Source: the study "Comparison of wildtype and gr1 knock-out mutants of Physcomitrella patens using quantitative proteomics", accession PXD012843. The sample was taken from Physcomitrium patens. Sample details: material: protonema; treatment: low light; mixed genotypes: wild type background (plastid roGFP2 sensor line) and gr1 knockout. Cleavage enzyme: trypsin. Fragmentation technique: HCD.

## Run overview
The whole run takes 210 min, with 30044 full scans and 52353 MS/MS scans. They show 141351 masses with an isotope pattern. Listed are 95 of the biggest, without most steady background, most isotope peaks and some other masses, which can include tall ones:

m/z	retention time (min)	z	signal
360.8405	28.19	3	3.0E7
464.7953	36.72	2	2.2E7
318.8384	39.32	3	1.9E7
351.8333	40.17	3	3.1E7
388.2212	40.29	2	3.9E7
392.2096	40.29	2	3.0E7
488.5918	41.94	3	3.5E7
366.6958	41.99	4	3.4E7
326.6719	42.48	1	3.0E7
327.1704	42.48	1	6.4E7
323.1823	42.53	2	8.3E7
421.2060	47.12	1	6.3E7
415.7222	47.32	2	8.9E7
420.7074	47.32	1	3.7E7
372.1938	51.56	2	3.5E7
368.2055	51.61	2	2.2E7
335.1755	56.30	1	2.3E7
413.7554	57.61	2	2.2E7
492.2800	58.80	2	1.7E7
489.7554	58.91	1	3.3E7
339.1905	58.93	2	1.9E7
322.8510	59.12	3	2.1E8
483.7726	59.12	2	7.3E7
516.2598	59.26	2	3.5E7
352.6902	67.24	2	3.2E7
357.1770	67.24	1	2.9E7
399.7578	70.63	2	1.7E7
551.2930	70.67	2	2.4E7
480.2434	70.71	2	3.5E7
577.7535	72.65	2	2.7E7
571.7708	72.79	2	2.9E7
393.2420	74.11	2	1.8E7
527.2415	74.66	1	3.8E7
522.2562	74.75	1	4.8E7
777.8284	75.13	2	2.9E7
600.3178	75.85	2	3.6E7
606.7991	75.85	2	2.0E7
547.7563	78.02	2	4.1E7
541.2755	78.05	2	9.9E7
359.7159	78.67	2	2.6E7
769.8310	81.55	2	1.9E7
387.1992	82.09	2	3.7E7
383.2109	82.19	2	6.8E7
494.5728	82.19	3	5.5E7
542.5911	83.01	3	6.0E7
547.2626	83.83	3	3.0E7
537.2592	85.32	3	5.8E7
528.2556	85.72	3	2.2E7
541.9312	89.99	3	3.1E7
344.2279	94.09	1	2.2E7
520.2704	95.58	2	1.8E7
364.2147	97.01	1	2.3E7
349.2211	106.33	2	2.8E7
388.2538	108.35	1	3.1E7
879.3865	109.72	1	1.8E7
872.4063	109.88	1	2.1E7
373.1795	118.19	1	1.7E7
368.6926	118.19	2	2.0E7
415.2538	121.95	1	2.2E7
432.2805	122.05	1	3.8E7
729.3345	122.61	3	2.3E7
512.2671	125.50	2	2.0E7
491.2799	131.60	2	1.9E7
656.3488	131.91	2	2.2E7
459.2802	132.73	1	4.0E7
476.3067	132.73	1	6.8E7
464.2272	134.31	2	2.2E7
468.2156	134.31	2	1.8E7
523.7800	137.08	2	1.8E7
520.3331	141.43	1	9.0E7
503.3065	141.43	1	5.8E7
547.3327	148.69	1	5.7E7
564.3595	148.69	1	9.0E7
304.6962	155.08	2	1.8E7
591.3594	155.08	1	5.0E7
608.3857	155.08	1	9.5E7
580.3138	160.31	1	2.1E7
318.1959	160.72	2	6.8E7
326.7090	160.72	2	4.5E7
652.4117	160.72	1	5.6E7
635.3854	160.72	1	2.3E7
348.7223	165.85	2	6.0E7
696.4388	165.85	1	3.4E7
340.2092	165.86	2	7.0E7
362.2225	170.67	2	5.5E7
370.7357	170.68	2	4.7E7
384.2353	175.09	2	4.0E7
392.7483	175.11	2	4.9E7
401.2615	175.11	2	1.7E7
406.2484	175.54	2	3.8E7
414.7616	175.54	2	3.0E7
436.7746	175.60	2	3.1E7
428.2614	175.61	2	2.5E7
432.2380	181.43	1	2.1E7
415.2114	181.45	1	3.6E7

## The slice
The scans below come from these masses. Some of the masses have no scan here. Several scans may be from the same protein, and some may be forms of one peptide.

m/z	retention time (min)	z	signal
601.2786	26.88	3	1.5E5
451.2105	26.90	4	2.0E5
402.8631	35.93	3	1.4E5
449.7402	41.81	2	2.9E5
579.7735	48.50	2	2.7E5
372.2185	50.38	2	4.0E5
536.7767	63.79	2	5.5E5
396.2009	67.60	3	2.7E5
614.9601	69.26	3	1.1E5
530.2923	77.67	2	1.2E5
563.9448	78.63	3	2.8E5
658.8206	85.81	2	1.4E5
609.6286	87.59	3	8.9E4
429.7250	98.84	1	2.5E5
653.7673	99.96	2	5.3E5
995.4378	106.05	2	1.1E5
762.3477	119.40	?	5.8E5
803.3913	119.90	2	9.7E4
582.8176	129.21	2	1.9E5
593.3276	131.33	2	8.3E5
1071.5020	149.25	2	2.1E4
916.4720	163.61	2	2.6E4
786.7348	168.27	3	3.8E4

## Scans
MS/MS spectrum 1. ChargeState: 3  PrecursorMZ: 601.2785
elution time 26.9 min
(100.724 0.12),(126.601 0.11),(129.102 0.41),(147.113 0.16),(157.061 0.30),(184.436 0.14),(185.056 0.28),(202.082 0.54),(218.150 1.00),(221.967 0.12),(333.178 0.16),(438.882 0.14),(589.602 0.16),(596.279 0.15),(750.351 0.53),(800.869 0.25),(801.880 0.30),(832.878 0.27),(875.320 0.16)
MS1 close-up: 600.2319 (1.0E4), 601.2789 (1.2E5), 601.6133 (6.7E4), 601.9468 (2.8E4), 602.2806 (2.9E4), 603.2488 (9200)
Peak assignments: 147.113 is y1 +K, 218.150 is y2 +A, 333.178 is y3 +D, 750.351 is y13(2+), 800.869 is y14(2+) +T, 202.082 is b2 +SN, 129.102 is y1-18, 185.056 is b2-17
Peptide call: SNTGDEEKDHIKDDAK [90%]

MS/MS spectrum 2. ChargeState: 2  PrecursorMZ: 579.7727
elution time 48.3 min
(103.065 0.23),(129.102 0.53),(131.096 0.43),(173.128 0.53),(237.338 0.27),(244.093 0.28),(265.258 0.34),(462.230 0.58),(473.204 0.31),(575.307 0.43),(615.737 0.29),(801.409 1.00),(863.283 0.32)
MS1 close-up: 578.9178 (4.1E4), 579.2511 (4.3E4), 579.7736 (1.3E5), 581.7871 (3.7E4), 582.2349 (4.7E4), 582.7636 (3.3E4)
Peak assignments: 462.230 is y4, 575.307 is y5 +L, 801.409 is y7 +PE, 244.093 is b2 +EN
Peptide call: ENNPELSAER [90%]

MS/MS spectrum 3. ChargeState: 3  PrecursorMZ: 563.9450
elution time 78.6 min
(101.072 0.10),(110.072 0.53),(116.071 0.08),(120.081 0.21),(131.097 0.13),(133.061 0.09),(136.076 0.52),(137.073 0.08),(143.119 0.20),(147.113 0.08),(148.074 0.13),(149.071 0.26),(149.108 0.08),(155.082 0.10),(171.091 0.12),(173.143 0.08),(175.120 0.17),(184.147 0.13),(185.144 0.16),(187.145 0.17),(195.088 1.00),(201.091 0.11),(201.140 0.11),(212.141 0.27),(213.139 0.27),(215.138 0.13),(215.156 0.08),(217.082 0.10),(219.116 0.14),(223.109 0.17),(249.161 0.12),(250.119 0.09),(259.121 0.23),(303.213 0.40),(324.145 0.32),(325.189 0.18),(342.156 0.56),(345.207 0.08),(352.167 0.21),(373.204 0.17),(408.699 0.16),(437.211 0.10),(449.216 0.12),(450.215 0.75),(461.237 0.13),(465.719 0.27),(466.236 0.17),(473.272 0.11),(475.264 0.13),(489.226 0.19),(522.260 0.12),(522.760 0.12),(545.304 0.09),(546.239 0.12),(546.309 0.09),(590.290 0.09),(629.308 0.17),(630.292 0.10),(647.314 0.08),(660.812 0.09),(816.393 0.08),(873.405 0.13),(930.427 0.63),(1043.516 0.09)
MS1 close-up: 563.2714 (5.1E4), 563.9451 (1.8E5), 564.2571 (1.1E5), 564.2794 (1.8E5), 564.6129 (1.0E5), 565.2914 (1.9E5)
Peak assignments: 175.120 is y1 +R, 303.213 is y2 +K, 475.264 is y4 +GD, 590.290 is y5 +D, 816.393 is y7 +PE, 408.699 is y7(2+), 873.405 is y8 +G, 437.211 is y8(2+), 930.427 is y9 +G, 465.719 is y9(2+), 1043.516 is y10 +I, 522.260 is y10(2+), 660.812 is y12(2+) +NY, 647.314 is b6, 466.236 is b5-18, 629.308 is b6-18, 630.292 is b6-17, 101.072 is a1, 325.189 is int(IGGP), 136.076 is imm Y, 522.760 is y10(2+) M+1
Peptide call: QAGINYIGGPEDGDKR [95%]; QAGINYLGGPEDGDKR [5%]

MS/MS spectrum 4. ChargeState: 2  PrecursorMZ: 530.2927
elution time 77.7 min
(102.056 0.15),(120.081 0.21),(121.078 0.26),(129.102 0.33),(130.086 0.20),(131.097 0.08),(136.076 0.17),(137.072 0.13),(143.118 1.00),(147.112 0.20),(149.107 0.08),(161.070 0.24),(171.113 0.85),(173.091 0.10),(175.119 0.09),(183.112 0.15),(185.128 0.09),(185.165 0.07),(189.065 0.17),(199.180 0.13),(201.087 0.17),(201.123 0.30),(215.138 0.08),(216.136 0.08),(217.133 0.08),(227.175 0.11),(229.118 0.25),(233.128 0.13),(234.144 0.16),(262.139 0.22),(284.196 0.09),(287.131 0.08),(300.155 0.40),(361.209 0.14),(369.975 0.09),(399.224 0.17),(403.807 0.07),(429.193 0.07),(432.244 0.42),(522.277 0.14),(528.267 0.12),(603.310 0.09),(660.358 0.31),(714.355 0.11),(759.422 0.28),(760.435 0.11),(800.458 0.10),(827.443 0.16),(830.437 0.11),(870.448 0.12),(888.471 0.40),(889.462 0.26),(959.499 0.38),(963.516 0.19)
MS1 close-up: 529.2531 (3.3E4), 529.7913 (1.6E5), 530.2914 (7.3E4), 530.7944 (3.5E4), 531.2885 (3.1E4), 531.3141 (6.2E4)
Peak assignments: 147.112 is y1 +K, 262.139 is y2 +D, 361.209 is y3 +V, 432.244 is y4 +A, 660.358 is y6 +EV, 759.422 is y7 +V, 888.471 is y8 +E, 959.499 is y9 +A, 171.113 is b2 +VA, 300.155 is b3 +E, 399.224 is b4 +V, 528.267 is b5 +E, 129.102 is y1-18, 130.086 is y1-17, 870.448 is y8-18, 143.118 is a2, 173.091 is int(AE-28), 201.087 is int(AE), 201.123 is int(EV-28), 229.118 is int(EV), 102.056 is imm E
Peptide call: VAEVEVAVDK isolated at M+1 [99%]

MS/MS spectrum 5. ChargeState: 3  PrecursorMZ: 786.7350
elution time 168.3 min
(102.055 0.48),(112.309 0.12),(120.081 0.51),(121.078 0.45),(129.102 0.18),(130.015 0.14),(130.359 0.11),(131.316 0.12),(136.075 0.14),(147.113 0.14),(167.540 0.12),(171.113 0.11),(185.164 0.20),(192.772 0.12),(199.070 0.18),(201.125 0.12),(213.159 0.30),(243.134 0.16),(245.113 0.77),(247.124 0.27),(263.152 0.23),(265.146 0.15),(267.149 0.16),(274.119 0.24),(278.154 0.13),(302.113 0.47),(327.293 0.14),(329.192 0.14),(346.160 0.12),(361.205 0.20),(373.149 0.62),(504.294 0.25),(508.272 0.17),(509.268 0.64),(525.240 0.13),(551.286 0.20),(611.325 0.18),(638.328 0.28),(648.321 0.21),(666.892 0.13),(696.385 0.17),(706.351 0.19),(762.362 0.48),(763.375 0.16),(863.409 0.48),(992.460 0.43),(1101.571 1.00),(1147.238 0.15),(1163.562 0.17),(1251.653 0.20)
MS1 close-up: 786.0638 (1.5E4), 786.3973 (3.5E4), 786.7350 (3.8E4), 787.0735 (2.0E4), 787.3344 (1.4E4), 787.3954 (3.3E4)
Peak assignments: 147.113 is y1 +K, 278.154 is y2 +M, 648.321 is y6, 762.362 is y8 +GG, 863.409 is y9 +T, 992.460 is y10 +E, 1251.653 is b11, 129.102 is y1-18, 102.055 is a1
Peptide call: EDPTLKPVLEEIETGGPAAMMK isolated at M+2 [90%]

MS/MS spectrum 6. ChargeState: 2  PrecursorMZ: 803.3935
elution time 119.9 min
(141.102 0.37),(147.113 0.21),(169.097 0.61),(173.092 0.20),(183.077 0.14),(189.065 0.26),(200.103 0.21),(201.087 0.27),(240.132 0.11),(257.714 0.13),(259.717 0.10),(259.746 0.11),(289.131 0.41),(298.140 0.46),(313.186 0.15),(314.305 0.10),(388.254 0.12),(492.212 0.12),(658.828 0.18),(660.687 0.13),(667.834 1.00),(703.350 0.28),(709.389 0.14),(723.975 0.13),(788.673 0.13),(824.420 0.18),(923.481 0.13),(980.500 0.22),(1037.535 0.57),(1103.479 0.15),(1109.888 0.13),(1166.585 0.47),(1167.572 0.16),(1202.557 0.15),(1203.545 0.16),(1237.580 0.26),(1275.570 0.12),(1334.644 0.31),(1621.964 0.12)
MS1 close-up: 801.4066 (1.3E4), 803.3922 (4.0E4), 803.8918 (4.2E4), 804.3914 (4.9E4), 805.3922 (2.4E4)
Peak assignments: 147.113 is y1 +K, 388.254 is y4 +AGL, 709.389 is y7 +SSF, 824.420 is y8 +D, 923.481 is y9 +V, 980.500 is y10 +G, 1037.535 is y11 +G, 1166.585 is y12 +E, 1334.644 is y14 +PA, 667.834 is y14(2+), 703.350 is y15(2+) +A, 201.087 is b2 +EA, 658.828 is y14-18(2+), 183.077 is b2-18, 173.092 is a2, 141.102 is int(AP-28), 169.097 is int(AP), 240.132 is int(AAP), 298.140 is int(PAE)
Peptide call: EAAPAEGGVDSSFAGLK [99%]

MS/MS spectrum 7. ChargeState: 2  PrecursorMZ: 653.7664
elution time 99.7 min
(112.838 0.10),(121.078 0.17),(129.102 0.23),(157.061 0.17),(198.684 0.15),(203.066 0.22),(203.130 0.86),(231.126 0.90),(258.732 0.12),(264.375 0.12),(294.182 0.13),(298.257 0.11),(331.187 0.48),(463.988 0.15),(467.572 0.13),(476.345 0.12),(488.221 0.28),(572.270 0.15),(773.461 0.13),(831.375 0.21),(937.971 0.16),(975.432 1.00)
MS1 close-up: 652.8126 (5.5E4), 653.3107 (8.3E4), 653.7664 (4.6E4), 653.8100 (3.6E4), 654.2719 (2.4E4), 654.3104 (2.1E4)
Peak assignments: 294.182 is y2 +FK, 572.270 is y4 +YD, 831.375 is y6 +C(+57.02)V, 203.066 is b2 +SD, 129.102 is y1-18
Peptide call: SDDGTC(+57.02)VYDFK [90%]

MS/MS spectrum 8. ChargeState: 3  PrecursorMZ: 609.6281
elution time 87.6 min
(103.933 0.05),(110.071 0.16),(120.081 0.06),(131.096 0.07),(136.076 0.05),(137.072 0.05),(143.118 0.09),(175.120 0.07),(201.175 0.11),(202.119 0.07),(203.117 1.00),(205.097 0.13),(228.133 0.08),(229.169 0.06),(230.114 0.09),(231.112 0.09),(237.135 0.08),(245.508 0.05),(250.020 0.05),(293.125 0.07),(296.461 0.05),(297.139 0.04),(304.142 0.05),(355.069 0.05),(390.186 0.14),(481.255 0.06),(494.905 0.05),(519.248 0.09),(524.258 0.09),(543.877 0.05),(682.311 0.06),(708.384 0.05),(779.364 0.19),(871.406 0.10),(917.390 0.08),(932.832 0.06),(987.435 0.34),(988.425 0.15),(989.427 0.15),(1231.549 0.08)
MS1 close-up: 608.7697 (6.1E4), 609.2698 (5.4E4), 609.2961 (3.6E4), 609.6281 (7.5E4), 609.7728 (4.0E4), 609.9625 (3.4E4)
Peak assignments: 175.120 is y1 +R, 519.248 is y5, 682.311 is y6 +Y, 779.364 is y7 +P, 390.186 is y7(2+), 1231.549 is y11, 228.133 is b3 +GLG, 708.384 is b7, 524.258 is b10(2+) +SHD, 143.118 is a2, 230.114 is int(ASA), 481.255 is int(MHVI), 110.071 is imm H, 136.076 is imm Y
Peptide call: GLGMHVISHDPYASADR isolated at M+1 [90%]

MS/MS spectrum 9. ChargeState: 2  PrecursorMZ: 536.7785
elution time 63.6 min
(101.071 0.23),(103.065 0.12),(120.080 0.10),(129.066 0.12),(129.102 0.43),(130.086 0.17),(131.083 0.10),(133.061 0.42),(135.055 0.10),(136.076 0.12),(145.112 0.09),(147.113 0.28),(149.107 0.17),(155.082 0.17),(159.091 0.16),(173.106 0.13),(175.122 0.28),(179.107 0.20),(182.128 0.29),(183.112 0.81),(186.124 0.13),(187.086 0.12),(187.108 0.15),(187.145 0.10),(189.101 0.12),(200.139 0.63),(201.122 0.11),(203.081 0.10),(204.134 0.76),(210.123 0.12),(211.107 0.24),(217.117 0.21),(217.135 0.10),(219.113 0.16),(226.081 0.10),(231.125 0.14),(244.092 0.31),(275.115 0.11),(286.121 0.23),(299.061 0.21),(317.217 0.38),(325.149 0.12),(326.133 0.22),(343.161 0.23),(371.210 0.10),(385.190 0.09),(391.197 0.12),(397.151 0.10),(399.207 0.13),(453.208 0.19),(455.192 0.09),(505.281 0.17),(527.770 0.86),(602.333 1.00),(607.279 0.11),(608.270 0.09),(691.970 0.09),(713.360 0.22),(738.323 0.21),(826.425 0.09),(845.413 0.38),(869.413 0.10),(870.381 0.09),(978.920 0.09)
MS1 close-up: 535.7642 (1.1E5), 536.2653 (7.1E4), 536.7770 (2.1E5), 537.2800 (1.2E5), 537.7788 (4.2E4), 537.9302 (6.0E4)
Peak assignments: 147.113 is y1 +K, 204.134 is y2 +G, 317.217 is y3 +I, 505.281 is y5 +GM, 602.333 is y6 +P, 845.413 is y8 +DQ, 343.161 is b3 +QVD, 869.413 is b8, 129.102 is y1-18, 130.086 is y1-17, 186.124 is y2-18, 187.108 is y2-17, 713.360 is y7-17, 210.123 is b2-18, 211.107 is b2-17, 325.149 is b3-18, 326.133 is b3-17, 453.208 is b4-18, 607.279 is b6-18, 608.270 is b6-17, 738.323 is b7-18, 101.071 is a1, 200.139 is a2, 527.770 is prec-18(2+), 155.082 is int(PG), 244.092 is int(DQ), 286.121 is int(PGM), 399.207 is int(PGMI)
Peptide call: QVDQPGMIGK [99%]

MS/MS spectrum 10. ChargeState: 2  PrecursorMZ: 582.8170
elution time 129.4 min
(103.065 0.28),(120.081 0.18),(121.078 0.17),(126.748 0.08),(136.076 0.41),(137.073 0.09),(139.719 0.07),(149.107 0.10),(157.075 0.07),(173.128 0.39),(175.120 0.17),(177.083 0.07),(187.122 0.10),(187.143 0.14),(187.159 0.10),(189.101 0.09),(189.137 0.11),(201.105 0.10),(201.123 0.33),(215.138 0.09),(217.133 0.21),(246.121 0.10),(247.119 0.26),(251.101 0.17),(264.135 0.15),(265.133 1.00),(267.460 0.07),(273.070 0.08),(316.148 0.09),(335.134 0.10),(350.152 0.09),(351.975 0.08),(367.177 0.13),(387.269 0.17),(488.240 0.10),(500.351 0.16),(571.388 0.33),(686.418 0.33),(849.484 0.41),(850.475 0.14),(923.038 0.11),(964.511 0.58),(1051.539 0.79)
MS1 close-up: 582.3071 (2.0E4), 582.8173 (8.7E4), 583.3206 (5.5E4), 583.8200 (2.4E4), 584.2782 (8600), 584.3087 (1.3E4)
Peak assignments: 175.120 is y1 +R, 387.269 is y3 +IV, 500.351 is y4 +L, 571.388 is y5 +A, 686.418 is y6 +D, 849.484 is y7 +Y, 964.511 is y8 +D, 1051.539 is y9 +S, 201.123 is b2 +IS, 316.148 is b3 +D, 173.128 is a2, 136.076 is imm Y
Peptide call: ISDYDALIVR [99%]

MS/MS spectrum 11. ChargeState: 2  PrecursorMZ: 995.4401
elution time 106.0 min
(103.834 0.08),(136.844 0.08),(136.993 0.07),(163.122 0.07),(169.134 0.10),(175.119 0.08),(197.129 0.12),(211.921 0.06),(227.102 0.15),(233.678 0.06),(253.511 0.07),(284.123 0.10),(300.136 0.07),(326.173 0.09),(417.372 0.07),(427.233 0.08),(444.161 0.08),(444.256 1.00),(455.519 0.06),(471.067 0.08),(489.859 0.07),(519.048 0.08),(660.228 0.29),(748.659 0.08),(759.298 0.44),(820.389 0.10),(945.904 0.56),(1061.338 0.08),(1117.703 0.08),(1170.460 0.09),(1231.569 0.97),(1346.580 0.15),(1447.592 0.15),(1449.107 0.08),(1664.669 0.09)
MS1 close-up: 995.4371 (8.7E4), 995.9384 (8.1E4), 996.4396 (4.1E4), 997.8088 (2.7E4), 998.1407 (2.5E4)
Peak assignments: 175.119 is y1 +R, 444.256 is y4 +PTA, 820.389 is y7 +NFD, 1231.569 is y11, 1346.580 is y12 +D, 1664.669 is y15 +GC(+57.02)T, 945.904 is y17(2+) +PE, 197.129 is b2 +VP, 326.173 is b3 +E, 759.298 is b7, 1170.460 is b11, 427.233 is y4-17, 169.134 is a2, 227.102 is int(PE), 284.123 is int(PEG), 660.228 is int(PEGC(+57.02)TD)
Peptide call: VPEGC(+57.02)TDPNAENFDPTAR [90%]

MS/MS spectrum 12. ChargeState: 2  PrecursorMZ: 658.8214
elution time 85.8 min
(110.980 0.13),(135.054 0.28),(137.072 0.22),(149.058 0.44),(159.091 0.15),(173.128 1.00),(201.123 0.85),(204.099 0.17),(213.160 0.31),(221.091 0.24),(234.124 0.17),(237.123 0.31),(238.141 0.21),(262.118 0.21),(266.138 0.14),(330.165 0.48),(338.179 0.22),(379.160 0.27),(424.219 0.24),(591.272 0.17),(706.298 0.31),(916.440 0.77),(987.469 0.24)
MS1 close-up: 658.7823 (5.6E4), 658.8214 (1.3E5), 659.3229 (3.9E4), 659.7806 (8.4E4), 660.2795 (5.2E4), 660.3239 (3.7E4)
Peak assignments: 591.272 is y6, 706.298 is y7 +N(+0.98), 916.440 is y9 +PL, 987.469 is y10 +A, 201.123 is b2 +SL, 330.165 is b3 +E, 173.128 is a2
Peptide call: SLEAPLN(+0.98)GNDASK [90%]

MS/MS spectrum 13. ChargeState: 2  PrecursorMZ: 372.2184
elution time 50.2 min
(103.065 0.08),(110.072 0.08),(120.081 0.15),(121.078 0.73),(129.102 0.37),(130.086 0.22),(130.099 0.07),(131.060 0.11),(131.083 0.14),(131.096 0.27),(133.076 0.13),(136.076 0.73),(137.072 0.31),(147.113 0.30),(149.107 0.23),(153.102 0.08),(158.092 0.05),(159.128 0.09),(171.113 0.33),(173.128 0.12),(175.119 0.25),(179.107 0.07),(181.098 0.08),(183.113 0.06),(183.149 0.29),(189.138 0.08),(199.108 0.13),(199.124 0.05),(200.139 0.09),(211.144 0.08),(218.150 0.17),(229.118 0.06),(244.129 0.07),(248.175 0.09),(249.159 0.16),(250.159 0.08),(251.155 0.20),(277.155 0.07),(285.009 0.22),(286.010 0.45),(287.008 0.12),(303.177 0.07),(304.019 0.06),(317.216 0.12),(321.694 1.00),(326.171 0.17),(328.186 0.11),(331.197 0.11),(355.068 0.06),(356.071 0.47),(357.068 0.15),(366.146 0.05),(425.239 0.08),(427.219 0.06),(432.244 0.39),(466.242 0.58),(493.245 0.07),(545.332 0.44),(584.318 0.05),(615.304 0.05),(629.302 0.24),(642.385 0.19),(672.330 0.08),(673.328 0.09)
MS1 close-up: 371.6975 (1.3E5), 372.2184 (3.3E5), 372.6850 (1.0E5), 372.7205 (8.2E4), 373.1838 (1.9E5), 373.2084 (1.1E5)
Peak assignments: 147.113 is y1 +K, 218.150 is y2 +A, 317.216 is y3 +V, 432.244 is y4 +D, 545.332 is y5 +I, 642.385 is y6 +P, 321.694 is y6(2+), 199.108 is b2 +TP, 427.219 is b4 +ID, 129.102 is y1-18, 130.086 is y1-17, 200.139 is y2-18, 181.098 is b2-18, 171.113 is a2, 326.171 is int(PID), 328.186 is int(IDV), 425.239 is int(PIDV)
Peptide call: TPIDVAK [95%]; TPLDVAK [5%]

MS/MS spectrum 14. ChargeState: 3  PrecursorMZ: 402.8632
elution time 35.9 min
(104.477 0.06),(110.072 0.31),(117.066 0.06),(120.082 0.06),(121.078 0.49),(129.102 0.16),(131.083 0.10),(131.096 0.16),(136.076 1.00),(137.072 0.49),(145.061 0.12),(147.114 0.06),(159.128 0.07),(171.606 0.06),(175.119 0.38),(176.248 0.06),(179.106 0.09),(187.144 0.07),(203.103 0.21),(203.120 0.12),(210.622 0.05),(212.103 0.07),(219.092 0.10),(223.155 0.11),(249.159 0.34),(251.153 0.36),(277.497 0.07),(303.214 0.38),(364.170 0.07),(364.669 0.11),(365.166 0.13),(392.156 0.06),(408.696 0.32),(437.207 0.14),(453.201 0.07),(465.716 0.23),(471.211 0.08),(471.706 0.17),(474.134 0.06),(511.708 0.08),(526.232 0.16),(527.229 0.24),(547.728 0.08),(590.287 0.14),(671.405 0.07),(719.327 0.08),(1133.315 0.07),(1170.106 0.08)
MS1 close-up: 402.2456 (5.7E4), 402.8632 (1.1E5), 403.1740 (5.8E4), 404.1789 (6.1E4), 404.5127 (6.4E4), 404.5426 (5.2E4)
Relative to scan 3, the neutral mass is about 483.25 Da lighter. Recurring here: that scan's y1, y2, y5, y7(2+), y8(2+) and y9(2+).
Peak assignments: 175.119 is y1 +R, 303.214 is y2 +K, 590.287 is y5 +DGD, 719.327 is y6 +E, 408.696 is y7(2+) +P, 437.207 is y8(2+) +G, 465.716 is y9(2+) +G, 249.159 is a2, 212.103 is int(GGP), 136.076 is imm Y
Peptide call: YIGGPEDGDKR [95%]

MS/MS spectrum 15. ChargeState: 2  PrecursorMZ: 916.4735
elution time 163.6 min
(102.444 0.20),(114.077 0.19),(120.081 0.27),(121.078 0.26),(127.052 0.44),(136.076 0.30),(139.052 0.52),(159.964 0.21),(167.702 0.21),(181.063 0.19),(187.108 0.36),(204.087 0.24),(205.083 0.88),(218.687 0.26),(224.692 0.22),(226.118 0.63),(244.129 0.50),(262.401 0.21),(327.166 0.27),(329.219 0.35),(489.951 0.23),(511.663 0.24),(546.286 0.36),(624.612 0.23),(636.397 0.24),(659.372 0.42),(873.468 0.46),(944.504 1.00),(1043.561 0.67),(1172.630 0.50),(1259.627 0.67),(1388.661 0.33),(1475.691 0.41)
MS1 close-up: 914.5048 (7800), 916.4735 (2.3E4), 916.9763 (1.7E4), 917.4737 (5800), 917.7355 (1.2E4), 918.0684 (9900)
Peak assignments: 546.286 is y5, 659.372 is y6 +L, 873.468 is y8 +DV, 944.504 is y9 +A, 1043.561 is y10 +V, 1172.630 is y11 +E, 1259.627 is y12 +S, 187.108 is b2 +VS, 244.129 is b3 +G, 226.118 is b3-18
Peptide call: VSGLSESEVADVLNDVAK [99%]

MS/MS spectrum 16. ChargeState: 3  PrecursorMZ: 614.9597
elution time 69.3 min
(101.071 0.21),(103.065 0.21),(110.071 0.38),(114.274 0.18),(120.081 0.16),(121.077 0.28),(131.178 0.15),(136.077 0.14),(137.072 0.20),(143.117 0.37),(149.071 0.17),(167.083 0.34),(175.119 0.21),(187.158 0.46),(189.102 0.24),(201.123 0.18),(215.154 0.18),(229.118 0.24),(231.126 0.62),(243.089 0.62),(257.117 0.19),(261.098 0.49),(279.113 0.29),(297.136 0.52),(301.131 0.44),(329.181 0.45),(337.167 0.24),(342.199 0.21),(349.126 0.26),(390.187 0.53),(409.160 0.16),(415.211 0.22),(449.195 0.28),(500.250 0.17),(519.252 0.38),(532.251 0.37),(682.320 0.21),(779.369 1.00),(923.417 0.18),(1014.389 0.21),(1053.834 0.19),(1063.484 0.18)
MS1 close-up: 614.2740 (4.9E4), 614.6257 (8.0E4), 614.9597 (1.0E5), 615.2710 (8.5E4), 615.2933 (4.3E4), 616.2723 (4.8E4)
Peak assignments: 175.119 is y1 +R, 519.252 is y5, 682.320 is y6 +Y, 779.369 is y7 +P, 390.187 is y7(2+), 532.251 is b10(2+), 143.117 is a2, 110.071 is imm H, 136.077 is imm Y
Peptide call: GLGM(+15.99)HVISHDPYASADR isolated at M+1 [80%]; another sequence or form [20%]

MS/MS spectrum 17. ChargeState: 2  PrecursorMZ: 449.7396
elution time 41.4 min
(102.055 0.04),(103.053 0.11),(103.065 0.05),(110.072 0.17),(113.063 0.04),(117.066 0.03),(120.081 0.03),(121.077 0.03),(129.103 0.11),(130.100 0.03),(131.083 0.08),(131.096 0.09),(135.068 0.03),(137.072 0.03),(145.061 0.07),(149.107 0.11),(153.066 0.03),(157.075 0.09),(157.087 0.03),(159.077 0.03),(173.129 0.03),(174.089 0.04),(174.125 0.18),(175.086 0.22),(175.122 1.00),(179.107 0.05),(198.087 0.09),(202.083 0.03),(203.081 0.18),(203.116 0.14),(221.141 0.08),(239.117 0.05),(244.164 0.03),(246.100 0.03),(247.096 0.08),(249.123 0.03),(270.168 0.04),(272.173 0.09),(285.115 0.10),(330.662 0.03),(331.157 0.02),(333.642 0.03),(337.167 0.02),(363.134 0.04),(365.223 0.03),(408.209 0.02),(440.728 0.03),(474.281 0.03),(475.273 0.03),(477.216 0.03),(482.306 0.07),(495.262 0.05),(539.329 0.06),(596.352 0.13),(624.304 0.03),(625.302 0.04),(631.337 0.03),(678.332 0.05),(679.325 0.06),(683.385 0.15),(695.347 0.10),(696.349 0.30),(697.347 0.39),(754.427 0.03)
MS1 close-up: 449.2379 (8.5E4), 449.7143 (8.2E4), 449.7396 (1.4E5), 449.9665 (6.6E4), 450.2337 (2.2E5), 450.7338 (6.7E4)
Peak assignments: 175.122 is y1 +R, 272.173 is y2 +P, 482.306 is y4 +PI, 539.329 is y5 +G, 270.168 is y5(2+), 596.352 is y6 +G, 683.385 is y7 +S, 754.427 is y8 +A, 145.061 is b2 +GS, 198.087 is b3-18, 285.115 is b4-18, 117.066 is a2, 440.728 is prec-18(2+), 202.083 is int(SGG)
Peptide call: GSASGGPIPR [99%]

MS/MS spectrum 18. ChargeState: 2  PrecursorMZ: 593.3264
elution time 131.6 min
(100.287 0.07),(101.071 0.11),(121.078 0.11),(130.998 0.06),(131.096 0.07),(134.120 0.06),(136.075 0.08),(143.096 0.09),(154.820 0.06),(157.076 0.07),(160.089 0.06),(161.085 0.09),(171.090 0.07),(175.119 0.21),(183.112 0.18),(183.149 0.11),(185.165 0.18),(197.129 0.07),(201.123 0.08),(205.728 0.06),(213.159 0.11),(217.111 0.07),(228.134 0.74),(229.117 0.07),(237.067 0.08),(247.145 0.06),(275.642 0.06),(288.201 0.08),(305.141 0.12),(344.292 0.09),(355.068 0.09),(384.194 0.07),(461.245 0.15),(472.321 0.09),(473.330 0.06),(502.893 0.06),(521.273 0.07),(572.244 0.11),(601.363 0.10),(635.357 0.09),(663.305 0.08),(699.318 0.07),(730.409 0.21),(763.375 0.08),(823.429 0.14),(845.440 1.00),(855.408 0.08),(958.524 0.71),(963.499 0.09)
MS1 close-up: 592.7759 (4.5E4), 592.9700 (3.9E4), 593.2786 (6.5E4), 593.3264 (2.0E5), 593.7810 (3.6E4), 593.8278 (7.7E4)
Peak assignments: 175.119 is y1 +R, 288.201 is y2 +L, 472.321 is y4 +AL, 601.363 is y5 +E, 730.409 is y6 +E, 845.440 is y7 +D, 958.524 is y8 +I, 228.134 is b3 +GAV, 101.071 is a2, 185.165 is int(VI-28), 201.123 is int(ID-28), 213.159 is int(VI), 229.117 is int(ID)
Peptide call: GAVIDEEALLR [99%]

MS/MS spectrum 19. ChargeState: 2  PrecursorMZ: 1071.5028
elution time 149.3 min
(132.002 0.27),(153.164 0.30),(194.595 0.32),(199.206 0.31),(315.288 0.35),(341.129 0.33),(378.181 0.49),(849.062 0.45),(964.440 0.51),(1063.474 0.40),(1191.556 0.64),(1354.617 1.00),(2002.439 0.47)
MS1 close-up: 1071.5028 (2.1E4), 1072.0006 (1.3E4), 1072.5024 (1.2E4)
Peak assignments: 378.181 is y3 +C(+57.02)AK, 964.440 is y8, 1191.556 is y10 +NL, 1354.617 is y11 +Y
Peptide call: VSNVDC(+57.02)IYNLTNEELC(+57.02)AK [60%]; another sequence or form [40%]

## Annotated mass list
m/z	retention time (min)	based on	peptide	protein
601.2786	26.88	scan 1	SNTGDEEKDHIKDDAK	Uncharacterized protein (A0A2K1IYQ9)
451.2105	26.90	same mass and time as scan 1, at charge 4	SNTGDEEKDHIKDDAK	Uncharacterized protein (A0A2K1IYQ9)
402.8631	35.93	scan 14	YIGGPEDGDKR	phosphoglycolate phosphatase (A9RXK5)
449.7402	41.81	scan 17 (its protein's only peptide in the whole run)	GSASGGPIPR	Protein transport protein Sec61 subunit beta (A0A2K1IXG3) (rests on one peptide)
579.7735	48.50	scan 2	ENNPELSAER	Eukaryotic translation initiation factor 2 subunit beta (A9TZG8)
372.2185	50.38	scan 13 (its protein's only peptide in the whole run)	TPIDVAK	STI1/HOP DP domain-containing protein (A9RGG9) (rests on one peptide)
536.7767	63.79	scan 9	QVDQPGMIGK	D-3-phosphoglycerate dehydrogenase (A0A2K1L7G3)
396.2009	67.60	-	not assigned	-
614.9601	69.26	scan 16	GLGM(+15.99)HVISHDPYASADR isolated at M+1 (uncertain)	D-3-phosphoglycerate dehydrogenase (A0A2K1L7G3), if the peptide is right
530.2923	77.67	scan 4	VAEVEVAVDK isolated at M+1	Armadillo-like repeats domain-containing protein (A0A2K1KX51)
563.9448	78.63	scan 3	QAGINYIGGPEDGDKR	phosphoglycolate phosphatase (A9RXK5)
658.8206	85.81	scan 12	SLEAPLN(+0.98)GNDASK	Uncharacterized protein (A0A2K1IYQ9)
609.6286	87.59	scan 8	GLGMHVISHDPYASADR isolated at M+1	D-3-phosphoglycerate dehydrogenase (A0A2K1L7G3)
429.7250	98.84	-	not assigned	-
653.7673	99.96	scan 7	SDDGTC(+57.02)VYDFK	Ribulose bisphosphate carboxylase/oxygenase activase, chloroplastic (A9RES5)
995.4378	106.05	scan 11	VPEGC(+57.02)TDPNAENFDPTAR	Ribulose bisphosphate carboxylase/oxygenase activase, chloroplastic (A9RES5)
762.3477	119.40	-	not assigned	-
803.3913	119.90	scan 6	EAAPAEGGVDSSFAGLK	Eukaryotic translation initiation factor 2 subunit beta (A9TZG8)
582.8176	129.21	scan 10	ISDYDALIVR	D-3-phosphoglycerate dehydrogenase (A0A2K1L7G3)
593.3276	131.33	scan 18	GAVIDEEALLR	D-3-phosphoglycerate dehydrogenase (A0A2K1L7G3)
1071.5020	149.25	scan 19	VSNVDC(+57.02)IYNLTNEELC(+57.02)AK (uncertain)	D-3-phosphoglycerate dehydrogenase (A0A2K1L7G3), if the peptide is right
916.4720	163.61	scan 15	VSGLSESEVADVLNDVAK	Armadillo-like repeats domain-containing protein (A0A2K1KX51)
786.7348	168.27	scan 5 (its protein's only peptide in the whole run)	EDPTLKPVLEEIETGGPAAMMK isolated at M+2	STI1/HOP DP domain-containing protein (A9RGG9) (rests on one peptide)

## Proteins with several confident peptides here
- Scans 1 and 12: 2 peptides of Uncharacterized protein (LOC112296090, A0A2K1IYQ9). These scans cover residues 56-68 and 345-360 of its 429 residues.
- Scans 2 and 6: 2 peptides of Eukaryotic translation initiation factor 2 subunit beta (LOC112283288, A9TZG8). These scans cover residues 48-64 and 136-145 of its 275 residues.
- Scans 3 and 14: 2 peptides of phosphoglycolate phosphatase (LOC112290966, A9RXK5). These scans cover residues 186-201 of its 369 residues.
- Scans 4 and 15: 2 peptides of Armadillo-like repeats domain-containing protein (LOC112280519, A0A2K1KX51). These scans cover residues 112-121 and 274-291 of its 398 residues.
- Scans 5 and 13: 2 peptides of STI1/HOP DP domain-containing protein (LOC112285686, A9RGG9). These scans cover residues 153-174 and 320-326 of its 343 residues.
- Scans 7 and 11: 2 peptides of Ribulose bisphosphate carboxylase/oxygenase activase, chloroplastic (LOC112290569, A9RES5). These scans cover residues 447-475 of its 477 residues.
- Scans 8, 9, 10 and 18: 4 peptides of D-3-phosphoglycerate dehydrogenase (LOC112283302, A0A2K1L7G3). These scans cover residues 241-250, 363-379, 434-444 and 682-691 of its 749 residues. Scans 16 and 19 may belong here too.